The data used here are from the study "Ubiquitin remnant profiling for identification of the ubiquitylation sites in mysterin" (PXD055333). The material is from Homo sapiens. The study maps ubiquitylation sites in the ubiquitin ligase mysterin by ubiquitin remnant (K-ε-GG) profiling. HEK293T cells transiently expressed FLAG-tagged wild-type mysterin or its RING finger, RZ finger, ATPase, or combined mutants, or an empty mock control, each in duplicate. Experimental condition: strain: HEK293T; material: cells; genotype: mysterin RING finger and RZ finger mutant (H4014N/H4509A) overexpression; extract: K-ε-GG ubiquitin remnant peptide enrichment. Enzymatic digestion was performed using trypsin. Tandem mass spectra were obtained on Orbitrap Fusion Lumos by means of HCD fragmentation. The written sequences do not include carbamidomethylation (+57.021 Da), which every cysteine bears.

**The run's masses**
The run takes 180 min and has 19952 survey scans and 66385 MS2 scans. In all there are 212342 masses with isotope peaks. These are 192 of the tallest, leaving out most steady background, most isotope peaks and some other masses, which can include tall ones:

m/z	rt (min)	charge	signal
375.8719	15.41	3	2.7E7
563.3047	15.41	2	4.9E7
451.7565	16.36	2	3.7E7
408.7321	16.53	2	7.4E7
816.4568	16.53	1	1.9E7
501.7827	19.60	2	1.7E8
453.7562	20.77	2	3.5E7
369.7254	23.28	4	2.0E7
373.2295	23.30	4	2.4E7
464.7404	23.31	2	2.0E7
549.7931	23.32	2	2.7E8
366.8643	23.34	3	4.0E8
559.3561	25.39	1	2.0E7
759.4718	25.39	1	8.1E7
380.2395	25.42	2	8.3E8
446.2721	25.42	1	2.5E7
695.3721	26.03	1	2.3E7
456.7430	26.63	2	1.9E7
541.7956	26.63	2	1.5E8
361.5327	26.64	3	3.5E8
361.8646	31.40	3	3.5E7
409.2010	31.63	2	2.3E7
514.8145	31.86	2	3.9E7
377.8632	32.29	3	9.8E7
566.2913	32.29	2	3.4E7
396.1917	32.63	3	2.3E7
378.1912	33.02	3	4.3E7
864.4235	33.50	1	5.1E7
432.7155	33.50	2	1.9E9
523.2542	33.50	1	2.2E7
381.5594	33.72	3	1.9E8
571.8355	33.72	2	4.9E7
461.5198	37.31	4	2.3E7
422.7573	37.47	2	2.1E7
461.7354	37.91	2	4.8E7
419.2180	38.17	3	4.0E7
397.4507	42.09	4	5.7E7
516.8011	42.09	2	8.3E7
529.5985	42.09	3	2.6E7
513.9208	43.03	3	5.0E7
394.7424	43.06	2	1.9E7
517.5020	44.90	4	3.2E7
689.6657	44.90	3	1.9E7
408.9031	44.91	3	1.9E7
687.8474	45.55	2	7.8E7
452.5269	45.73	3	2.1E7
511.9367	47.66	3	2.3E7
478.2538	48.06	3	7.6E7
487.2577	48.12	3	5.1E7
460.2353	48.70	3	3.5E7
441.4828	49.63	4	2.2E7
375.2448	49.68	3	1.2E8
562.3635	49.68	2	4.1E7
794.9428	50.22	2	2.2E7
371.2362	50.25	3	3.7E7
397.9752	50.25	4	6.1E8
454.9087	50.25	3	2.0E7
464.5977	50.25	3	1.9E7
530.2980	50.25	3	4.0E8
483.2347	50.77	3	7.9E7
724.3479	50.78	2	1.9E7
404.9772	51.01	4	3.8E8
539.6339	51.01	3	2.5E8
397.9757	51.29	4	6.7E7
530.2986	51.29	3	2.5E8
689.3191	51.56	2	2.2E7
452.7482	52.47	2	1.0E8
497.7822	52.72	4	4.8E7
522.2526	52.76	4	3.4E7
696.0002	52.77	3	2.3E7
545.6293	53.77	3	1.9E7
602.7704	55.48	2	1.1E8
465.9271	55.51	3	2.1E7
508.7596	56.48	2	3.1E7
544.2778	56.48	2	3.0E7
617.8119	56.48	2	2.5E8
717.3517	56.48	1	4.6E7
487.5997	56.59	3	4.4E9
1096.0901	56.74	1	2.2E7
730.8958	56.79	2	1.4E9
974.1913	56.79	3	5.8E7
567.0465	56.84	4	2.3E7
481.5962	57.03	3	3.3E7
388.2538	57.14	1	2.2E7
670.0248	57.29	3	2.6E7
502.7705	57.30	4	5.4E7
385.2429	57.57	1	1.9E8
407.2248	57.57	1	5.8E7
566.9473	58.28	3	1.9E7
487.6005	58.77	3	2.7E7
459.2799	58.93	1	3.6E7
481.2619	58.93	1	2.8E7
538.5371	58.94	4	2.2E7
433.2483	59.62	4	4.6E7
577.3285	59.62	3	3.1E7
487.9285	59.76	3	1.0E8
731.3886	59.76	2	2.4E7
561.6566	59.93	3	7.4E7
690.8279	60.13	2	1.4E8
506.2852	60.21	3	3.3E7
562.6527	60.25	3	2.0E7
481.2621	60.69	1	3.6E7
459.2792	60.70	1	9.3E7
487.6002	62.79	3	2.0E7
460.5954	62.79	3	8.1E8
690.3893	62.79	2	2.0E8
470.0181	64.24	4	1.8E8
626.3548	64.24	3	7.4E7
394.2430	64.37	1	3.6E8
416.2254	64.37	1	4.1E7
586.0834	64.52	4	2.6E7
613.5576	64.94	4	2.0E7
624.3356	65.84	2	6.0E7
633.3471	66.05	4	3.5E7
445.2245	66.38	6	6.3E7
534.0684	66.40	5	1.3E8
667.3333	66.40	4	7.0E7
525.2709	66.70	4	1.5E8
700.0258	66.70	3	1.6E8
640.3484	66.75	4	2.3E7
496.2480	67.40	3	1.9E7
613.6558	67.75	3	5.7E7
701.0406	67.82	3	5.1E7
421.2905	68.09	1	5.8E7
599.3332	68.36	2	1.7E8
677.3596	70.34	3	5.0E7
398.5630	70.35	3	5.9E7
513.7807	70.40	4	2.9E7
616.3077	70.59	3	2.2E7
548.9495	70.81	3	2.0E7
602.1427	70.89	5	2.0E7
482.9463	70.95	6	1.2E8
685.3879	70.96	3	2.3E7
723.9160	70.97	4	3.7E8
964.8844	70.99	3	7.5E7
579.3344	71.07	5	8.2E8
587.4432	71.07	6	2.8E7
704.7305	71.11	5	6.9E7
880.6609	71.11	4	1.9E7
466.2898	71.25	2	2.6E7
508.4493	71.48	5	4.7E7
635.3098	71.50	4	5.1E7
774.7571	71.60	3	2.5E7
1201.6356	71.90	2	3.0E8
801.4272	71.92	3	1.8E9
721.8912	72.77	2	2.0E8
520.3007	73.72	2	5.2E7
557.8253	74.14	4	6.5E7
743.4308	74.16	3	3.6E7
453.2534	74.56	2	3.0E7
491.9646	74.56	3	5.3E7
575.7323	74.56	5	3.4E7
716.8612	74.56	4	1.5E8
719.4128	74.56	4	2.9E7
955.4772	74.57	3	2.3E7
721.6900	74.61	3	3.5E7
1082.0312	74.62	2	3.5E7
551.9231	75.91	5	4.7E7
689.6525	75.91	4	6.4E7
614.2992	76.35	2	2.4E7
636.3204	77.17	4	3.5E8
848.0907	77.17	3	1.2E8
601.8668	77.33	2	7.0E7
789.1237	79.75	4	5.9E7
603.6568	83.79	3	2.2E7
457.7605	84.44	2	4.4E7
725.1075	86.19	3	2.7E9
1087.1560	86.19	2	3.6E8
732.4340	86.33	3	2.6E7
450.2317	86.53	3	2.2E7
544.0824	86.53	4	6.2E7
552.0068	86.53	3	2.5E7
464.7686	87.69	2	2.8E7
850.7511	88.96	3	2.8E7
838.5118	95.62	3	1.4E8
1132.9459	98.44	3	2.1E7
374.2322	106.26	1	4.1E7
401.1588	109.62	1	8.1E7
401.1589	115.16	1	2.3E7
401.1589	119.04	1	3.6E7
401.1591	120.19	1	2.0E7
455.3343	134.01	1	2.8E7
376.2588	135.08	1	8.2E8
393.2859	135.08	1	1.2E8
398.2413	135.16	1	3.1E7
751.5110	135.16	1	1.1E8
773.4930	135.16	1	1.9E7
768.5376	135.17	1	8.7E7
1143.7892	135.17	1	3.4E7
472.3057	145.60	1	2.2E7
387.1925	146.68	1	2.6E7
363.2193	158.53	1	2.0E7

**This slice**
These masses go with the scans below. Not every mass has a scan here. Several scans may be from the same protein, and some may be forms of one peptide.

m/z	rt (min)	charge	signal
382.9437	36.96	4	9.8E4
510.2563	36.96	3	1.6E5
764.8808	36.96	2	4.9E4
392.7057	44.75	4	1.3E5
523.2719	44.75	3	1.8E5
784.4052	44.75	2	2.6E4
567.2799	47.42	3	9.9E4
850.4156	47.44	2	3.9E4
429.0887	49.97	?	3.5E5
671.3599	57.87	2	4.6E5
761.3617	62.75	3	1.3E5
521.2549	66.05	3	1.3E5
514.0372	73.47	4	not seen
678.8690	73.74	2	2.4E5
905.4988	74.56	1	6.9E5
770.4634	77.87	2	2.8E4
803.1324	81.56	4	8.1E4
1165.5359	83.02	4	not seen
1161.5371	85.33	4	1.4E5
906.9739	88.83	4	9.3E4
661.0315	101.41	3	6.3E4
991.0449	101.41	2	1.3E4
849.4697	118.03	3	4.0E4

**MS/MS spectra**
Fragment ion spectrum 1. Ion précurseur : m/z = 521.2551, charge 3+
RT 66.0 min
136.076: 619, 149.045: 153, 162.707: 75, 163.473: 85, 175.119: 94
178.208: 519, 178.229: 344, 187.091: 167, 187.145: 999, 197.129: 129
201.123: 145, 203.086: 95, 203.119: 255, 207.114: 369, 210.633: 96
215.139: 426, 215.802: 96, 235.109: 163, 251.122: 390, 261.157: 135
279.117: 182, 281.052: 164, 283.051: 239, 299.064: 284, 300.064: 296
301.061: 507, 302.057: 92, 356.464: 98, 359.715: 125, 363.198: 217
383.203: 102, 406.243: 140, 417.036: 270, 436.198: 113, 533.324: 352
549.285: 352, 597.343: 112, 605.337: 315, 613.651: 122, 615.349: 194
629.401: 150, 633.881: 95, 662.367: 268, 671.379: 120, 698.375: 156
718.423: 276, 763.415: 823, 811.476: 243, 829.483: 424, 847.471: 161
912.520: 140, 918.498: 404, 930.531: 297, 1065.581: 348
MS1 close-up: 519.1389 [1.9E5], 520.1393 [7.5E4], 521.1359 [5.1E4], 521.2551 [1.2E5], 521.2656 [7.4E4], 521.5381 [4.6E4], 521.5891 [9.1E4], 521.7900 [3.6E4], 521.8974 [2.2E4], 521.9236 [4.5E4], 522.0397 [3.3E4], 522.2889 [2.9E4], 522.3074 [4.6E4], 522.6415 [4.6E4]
Leading candidate: YAMMFAELK[GG]STR - confident, 99%
Source protein: E3 ubiquitin-protein ligase HUWE1 (HUWE1, Q7Z6Z7)
Annotated peaks:
136.076 → immonium Y
175.119 → y1
207.114 → a2
235.109 → b2
359.715 → y5^2
363.198 → y3
605.337 → y4
718.423 → y5
847.471 → y6
918.498 → y7
1065.581 → y8

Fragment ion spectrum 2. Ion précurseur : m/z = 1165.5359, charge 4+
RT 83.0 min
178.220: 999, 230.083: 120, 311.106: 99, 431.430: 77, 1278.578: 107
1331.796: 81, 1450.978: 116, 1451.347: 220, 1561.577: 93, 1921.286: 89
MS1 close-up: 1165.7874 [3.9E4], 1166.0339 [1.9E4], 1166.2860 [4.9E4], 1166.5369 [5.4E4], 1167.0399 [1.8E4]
Leading candidate: YM[Oxidation]PAVTSTPTVNQHETSTSK[GG]SVFEPEDSSIVDNELWSEMR - possible, 60% or other - possible, 40%
Source protein: Pericentriolar material 1 protein (PCM1, Q15154), if the peptide is right
Annotated peaks:
311.106 → b2
1278.578 → b12

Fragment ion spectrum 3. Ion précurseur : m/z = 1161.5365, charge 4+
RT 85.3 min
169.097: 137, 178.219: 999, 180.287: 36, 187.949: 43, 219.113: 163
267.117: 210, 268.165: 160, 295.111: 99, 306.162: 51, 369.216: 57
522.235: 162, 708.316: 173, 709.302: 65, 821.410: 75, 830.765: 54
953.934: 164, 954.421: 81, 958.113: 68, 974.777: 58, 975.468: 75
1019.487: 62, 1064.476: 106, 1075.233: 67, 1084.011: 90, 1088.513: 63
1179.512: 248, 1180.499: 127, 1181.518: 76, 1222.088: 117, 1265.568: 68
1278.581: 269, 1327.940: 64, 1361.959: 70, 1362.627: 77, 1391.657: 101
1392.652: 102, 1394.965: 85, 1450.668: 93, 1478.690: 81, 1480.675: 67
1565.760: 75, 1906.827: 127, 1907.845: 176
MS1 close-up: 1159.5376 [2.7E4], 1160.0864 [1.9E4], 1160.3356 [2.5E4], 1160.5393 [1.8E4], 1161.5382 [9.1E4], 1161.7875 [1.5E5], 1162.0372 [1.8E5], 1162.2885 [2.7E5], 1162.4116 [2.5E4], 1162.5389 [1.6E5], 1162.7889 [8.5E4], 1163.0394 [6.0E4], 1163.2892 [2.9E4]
Leading candidate: YMPAVTSTPTVNQHETSTSK[GG]SVFEPEDSSIVDNELWSEMR - probable, 90%
Source protein: Pericentriolar material 1 protein (PCM1, Q15154)
Annotated peaks:
267.117 → a2
268.165 → internal PAV
295.111 → b2
306.162 → y2
369.216 → internal PAVT
522.235 → y4
708.316 → y5
821.410 → y6
953.934 → y16^2
1064.476 → y8
1179.512 → y9
1222.088 → b22-H2O^2
1278.581 → y10
1391.657 → y11
1392.652 → y11+i
1478.690 → y12
1906.827 → y16
1907.845 → y16+i

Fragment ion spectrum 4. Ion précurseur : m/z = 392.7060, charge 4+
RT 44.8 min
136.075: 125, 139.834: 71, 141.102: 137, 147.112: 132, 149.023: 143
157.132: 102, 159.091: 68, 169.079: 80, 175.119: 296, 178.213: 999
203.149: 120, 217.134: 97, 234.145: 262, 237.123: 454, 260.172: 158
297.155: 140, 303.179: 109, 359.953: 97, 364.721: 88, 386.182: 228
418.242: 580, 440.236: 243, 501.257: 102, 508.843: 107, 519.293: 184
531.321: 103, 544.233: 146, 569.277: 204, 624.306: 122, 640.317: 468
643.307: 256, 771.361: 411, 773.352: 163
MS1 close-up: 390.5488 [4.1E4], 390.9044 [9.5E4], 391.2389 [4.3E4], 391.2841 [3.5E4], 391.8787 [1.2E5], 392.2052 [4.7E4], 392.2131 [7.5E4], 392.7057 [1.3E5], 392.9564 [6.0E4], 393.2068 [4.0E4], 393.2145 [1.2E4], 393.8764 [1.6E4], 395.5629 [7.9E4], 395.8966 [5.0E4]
Leading candidate: K[GG]QLEALMAEHQR - confident, 99%
Source protein: Pericentriolar material 1 protein (PCM1, Q15154)
Annotated peaks:
175.119 → y1
303.179 → y2
386.182 → y6^2
440.236 → y3
569.277 → y4
624.306 → b10-H2O^2
640.317 → y5
771.361 → y6

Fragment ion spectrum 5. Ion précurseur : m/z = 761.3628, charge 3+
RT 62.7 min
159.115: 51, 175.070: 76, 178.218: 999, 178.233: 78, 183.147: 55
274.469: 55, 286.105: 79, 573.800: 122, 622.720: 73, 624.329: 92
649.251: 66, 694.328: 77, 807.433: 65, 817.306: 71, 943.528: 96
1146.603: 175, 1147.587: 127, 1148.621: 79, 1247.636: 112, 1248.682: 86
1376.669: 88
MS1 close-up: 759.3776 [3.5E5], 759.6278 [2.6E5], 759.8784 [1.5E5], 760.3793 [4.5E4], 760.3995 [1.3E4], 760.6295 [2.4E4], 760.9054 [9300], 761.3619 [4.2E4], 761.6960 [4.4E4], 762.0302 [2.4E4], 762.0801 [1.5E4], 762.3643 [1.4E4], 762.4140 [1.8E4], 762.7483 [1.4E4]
Leading candidate: SSESELCIETPK[GG]LTTSEEK - probable, 90%
Source protein: E3 ubiquitin-protein ligase HUWE1 (HUWE1, Q7Z6Z7)
Annotated peaks:
175.070 → b2
286.105 → b3-H2O
573.800 → y9^2
624.329 → y10^2
694.328 → y6
1146.603 → y9
1247.636 → y10
1376.669 → y11

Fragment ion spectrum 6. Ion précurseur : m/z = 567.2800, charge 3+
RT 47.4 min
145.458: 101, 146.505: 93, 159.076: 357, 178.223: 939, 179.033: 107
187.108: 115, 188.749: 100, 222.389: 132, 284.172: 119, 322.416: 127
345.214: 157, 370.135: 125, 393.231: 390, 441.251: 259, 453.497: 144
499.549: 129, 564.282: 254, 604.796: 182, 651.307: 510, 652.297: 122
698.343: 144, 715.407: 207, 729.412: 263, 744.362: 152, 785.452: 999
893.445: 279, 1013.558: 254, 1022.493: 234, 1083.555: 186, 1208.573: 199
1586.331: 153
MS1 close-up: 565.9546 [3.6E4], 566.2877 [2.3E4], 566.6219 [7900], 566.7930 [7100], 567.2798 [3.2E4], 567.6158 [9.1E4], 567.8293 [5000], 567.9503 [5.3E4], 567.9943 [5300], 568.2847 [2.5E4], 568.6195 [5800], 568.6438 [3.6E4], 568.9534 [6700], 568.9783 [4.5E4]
Leading candidate: TGFSVSVEK[GG]STSSNR - probable, 90%
Source protein: Pericentriolar material 1 protein (PCM1, Q15154)
Annotated peaks:
159.076 → b2
564.282 → y5
604.796 → y10^2
651.307 → y6
893.445 → y7
1022.493 → y8
1208.573 → y10

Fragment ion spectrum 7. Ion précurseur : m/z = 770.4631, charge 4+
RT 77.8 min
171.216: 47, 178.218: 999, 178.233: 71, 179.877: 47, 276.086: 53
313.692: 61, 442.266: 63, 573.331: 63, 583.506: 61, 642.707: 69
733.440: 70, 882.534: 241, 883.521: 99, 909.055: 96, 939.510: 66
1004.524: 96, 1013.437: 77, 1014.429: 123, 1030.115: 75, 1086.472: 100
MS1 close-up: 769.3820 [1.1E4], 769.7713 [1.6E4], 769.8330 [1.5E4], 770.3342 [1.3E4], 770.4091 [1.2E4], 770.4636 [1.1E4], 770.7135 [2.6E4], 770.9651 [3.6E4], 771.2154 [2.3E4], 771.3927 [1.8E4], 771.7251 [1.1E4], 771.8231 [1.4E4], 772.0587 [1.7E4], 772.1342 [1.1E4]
Leading candidate: IKGPNAVQLVK[GG]TTPLKPSPLPVIPDTIK - unlikely, 30% or IK[GG]GPNAVQLVKTTPLKPSPLPVIPDTIK - unlikely, 20% or IKGPNAVQLVKTTPLK[GG]PSPLPVIPDTIK - unlikely, 10% or other - possible, 40%
The doubt is over which residue is modified.
Source protein: E3 ubiquitin-protein ligase HUWE1 (HUWE1, Q7Z6Z7), if the peptide is right
Annotated peaks (top candidate):
573.331 → y5
882.534 → y8
909.055 → y17^2
1030.115 → y18^2

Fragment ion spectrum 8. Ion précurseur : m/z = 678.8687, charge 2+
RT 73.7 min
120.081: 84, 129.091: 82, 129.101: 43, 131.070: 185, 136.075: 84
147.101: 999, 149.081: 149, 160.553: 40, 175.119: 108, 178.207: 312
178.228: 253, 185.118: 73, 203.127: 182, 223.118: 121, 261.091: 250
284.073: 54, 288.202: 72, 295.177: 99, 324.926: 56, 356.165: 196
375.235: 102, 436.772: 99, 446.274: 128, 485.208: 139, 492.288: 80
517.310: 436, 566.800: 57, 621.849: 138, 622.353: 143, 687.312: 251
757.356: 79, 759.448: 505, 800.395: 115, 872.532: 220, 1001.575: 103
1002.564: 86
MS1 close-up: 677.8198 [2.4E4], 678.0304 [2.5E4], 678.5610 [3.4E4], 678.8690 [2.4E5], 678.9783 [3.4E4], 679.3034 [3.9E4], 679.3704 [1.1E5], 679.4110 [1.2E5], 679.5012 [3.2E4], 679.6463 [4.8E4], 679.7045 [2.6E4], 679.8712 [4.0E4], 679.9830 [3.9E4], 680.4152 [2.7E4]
Leading candidate: [Gln->pyro-Glu]-QLMEIK[GG]AASLR - confident, 99%
Source protein: E3 ubiquitin-protein ligase HUWE1 (HUWE1, Q7Z6Z7)
Annotated peaks:
175.119 → y1
288.202 → y2
356.165 → b3
375.235 → y3
436.772 → y7^2
446.274 → y4
485.208 → b4
492.288 → y8-H2O^2
517.310 → y5
759.448 → y6
872.532 → y7
1001.575 → y8

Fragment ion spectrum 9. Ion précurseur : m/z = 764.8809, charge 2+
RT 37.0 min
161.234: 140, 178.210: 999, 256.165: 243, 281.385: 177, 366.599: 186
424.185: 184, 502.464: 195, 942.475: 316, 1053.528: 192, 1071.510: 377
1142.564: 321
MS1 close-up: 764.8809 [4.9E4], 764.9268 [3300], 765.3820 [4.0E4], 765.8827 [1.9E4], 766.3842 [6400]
Leading candidate: ALAMAESTEK[GG]HAR - probable, 90%
Source protein: E3 ubiquitin-protein ligase HUWE1 (HUWE1, Q7Z6Z7)
Annotated peaks:
256.165 → b3
942.475 → y7
1071.510 → y8
1142.564 → y9

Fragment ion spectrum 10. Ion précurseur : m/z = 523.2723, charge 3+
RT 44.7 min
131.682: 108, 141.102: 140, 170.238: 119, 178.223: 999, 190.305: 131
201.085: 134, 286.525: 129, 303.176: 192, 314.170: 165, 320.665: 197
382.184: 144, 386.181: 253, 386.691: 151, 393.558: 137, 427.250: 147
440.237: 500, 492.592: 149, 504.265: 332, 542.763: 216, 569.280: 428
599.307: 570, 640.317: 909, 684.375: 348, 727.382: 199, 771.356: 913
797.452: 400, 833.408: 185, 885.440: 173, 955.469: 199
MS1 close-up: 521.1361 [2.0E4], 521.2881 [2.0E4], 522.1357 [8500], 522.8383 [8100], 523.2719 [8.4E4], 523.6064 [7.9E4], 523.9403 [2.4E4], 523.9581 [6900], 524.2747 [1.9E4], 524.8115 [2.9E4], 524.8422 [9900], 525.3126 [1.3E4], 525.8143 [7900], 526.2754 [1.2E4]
The same neutral mass as scan 4, in a different charge state and at about the same time. Shared peaks include scan 4's y2, y3, y4, y5, y6 and y6^2.
Leading candidate: K[GG]QLEALMAEHQR - confident, 99%
Source protein: Pericentriolar material 1 protein (PCM1, Q15154)
Annotated peaks:
303.176 → y2
314.170 → internal LEA
320.665 → y5^2
386.181 → y6^2
440.237 → y3
542.763 → y9^2
569.280 → y4
599.307 → y10^2
640.317 → y5
684.375 → b5
771.356 → y6
797.452 → b6
955.469 → y8

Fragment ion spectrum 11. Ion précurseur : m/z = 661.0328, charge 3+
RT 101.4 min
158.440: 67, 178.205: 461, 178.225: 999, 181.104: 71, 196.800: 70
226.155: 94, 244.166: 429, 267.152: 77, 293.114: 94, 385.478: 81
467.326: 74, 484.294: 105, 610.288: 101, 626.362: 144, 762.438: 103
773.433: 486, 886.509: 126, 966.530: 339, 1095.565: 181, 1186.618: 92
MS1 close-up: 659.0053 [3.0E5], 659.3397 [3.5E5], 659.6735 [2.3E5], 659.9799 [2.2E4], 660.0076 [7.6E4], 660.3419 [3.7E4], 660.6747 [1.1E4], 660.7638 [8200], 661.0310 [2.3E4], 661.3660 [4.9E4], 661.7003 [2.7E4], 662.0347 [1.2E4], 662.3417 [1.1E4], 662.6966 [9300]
Leading candidate: K[GG]QLAAFLEGFYEIIPK - probable, 90%
Source protein: E3 ubiquitin-protein ligase HUWE1 (HUWE1, Q7Z6Z7)
Annotated peaks:
226.155 → y2-H2O
244.166 → y2
293.114 → internal YE
484.294 → b3
626.362 → b5
762.438 → y6
773.433 → b6
886.509 → b7
966.530 → y8
1095.565 → y9

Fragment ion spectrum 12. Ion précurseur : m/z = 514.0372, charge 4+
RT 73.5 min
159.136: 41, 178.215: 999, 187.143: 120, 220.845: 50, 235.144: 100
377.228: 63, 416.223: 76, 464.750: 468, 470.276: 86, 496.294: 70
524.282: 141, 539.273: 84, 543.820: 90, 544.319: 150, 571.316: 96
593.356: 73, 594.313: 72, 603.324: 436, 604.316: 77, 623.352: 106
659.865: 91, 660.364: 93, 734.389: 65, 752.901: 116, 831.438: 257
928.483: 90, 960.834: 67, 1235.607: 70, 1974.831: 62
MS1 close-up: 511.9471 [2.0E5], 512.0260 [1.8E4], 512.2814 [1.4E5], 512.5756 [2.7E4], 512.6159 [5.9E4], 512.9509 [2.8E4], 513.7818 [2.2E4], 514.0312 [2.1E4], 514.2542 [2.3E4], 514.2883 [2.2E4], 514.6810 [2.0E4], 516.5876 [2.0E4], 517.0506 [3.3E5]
Leading candidate: LLTKGLSWQPPPYTPTPR isolated at M+1 - probable, 90%
Source protein: E3 ubiquitin-protein ligase HUWE1 (HUWE1, Q7Z6Z7)
Annotated peaks:
416.223 → y7^2
464.750 → y8^2
470.276 → y4
571.316 → y5
734.389 → y6
831.438 → y7
928.483 → y8

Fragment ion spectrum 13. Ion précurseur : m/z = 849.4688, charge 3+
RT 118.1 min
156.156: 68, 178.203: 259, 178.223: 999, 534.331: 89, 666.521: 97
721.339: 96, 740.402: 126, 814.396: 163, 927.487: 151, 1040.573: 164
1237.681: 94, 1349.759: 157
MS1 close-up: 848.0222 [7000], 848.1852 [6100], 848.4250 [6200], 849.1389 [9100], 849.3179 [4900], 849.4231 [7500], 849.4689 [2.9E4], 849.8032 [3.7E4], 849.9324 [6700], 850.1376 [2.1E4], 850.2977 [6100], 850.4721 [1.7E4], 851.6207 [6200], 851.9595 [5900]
Leading candidate: EVQTPK[GG]WITPVLLLIDFYEK - possible, 60% or other - possible, 40%
Source protein: E3 ubiquitin-protein ligase HUWE1 (HUWE1, Q7Z6Z7), if the peptide is right
Annotated peaks:
814.396 → y6
927.487 → y7
1040.573 → y8
1349.759 → y11

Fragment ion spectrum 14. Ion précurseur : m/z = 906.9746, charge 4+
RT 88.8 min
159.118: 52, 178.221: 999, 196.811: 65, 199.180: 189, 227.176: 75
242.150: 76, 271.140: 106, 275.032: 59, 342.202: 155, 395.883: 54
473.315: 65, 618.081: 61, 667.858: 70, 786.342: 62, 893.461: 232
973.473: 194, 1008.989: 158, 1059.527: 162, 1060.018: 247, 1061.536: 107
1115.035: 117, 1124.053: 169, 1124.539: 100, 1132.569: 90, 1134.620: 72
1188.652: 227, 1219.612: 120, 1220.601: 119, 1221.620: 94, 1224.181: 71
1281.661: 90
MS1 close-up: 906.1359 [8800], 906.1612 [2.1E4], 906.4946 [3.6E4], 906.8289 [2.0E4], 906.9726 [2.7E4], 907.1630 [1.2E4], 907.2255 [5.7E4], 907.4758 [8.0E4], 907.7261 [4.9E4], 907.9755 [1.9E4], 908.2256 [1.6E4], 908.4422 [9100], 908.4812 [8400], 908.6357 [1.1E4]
Leading candidate: LIDIQEK[GG]IQALQTACPDLQLSAASVGNCPTKK - probable, 90%
Source protein: Pericentriolar material 1 protein (PCM1, Q15154)
Annotated peaks:
199.180 → a2
227.176 → b2
271.140 → internal VGN
342.202 → b3
473.315 → y4
893.461 → y17^2
973.473 → y18^2
1008.989 → y19^2
1059.527 → y20^2
1061.536 → y10
1115.035 → y21-NH3^2
1132.569 → y11
1219.612 → y12

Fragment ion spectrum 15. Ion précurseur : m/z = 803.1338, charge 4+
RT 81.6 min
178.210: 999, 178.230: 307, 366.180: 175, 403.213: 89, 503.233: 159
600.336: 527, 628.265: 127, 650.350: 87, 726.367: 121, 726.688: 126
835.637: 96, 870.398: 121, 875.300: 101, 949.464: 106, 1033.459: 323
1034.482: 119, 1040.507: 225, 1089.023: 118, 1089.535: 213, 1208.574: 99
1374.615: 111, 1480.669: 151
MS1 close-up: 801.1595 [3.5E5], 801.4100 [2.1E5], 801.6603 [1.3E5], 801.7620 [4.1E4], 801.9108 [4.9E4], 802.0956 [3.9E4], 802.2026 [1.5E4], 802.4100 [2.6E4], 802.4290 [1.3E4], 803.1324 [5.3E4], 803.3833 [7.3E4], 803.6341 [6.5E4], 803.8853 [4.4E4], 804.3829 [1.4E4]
Leading candidate: DLHMMK[GG]YPPSATTLHFEFYADPGAEVK - probable, 90%
Source protein: E3 ubiquitin-protein ligase HUWE1 (HUWE1, Q7Z6Z7)
Annotated peaks:
366.180 → b3
600.336 → y6
628.265 → b5
726.367 → y20^3
870.398 → b6
949.464 → y9
1033.459 → b7
1040.507 → y19^2
1089.023 → y20^2

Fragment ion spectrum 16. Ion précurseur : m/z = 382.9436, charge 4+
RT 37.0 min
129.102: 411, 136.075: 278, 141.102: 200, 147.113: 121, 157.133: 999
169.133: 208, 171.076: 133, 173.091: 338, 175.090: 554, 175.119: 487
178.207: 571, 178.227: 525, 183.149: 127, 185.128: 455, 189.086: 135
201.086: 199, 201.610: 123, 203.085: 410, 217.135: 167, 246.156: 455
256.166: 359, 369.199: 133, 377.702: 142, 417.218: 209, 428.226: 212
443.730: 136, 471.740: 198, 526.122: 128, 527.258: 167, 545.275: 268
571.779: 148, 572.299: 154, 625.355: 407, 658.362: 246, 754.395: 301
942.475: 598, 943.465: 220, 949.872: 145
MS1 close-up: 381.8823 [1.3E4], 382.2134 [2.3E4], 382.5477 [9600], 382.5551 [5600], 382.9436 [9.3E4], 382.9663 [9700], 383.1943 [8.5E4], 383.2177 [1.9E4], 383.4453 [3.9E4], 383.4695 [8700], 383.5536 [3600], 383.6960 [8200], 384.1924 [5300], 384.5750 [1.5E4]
Leading candidate: ALAMAESTEK[GG]HAR - confident, 99%
Source protein: E3 ubiquitin-protein ligase HUWE1 (HUWE1, Q7Z6Z7)
Annotated peaks:
157.133 → a2
171.076 → internal ST-H2O
173.091 → internal AE-CO
175.090 → internal AM-CO
175.119 → y1
185.128 → b2
189.086 → internal ST
201.086 → internal AE
203.085 → internal AM
246.156 → y2
256.166 → b3
369.199 → b4-H2O
377.702 → y5^2
428.226 → y6^2
471.740 → y7^2
527.258 → y8-H2O^2
571.779 → y9^2
625.355 → y4
754.395 → y5
942.475 → y7

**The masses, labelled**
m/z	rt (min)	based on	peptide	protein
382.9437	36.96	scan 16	ALAMAESTEK[GG]HAR	HUWE1
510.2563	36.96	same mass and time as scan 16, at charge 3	ALAMAESTEK[GG]HAR	HUWE1
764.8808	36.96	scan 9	ALAMAESTEK[GG]HAR	HUWE1
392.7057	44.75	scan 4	K[GG]QLEALMAEHQR	PCM1
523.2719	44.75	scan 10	K[GG]QLEALMAEHQR	PCM1
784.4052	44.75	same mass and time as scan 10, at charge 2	K[GG]QLEALMAEHQR	PCM1
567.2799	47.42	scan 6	TGFSVSVEK[GG]STSSNR	PCM1
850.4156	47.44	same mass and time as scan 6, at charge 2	TGFSVSVEK[GG]STSSNR	PCM1
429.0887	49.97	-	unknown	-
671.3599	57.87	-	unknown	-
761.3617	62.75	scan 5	SSESELCIETPK[GG]LTTSEEK	HUWE1
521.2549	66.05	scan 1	YAMMFAELK[GG]STR	HUWE1
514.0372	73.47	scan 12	LLTKGLSWQPPPYTPTPR isolated at M+1	HUWE1
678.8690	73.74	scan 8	[Gln->pyro-Glu]-QLMEIK[GG]AASLR	HUWE1
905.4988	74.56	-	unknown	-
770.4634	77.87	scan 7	IKGPNAVQLVK[GG]TTPLKPSPLPVIPDTIK (only a guess)	HUWE1, if the peptide is right
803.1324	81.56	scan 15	DLHMMK[GG]YPPSATTLHFEFYADPGAEVK	HUWE1
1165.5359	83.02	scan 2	YM[Oxidation]PAVTSTPTVNQHETSTSK[GG]SVFEPEDSSIVDNELWSEMR (uncertain)	PCM1, if the peptide is right
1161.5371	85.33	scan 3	YMPAVTSTPTVNQHETSTSK[GG]SVFEPEDSSIVDNELWSEMR	PCM1
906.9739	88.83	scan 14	LIDIQEK[GG]IQALQTACPDLQLSAASVGNCPTKK	PCM1
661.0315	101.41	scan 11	K[GG]QLAAFLEGFYEIIPK	HUWE1
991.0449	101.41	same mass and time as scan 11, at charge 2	K[GG]QLAAFLEGFYEIIPK	HUWE1
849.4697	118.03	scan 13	EVQTPK[GG]WITPVLLLIDFYEK (uncertain)	HUWE1, if the peptide is right

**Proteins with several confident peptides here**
- Scans 1, 5, 8, 9, 11, 12, 15 and 16: 7 peptides of E3 ubiquitin-protein ligase HUWE1 (HUWE1, Q7Z6Z7). These scans cover residues 185-211, 319-329, 1108-1125, 1791-1802, 2163-2175, 3233-3251 and 4221-4236 of its 4374 residues. Scans 7 and 13 may belong here too.
- Scans 3, 4, 6, 10 and 14: 4 peptides of Pericentriolar material 1 protein (PCM1, Q15154). These scans cover residues 756-827, 841-852 and 1226-1240 of its 2024 residues. Scan 2 may belong here too.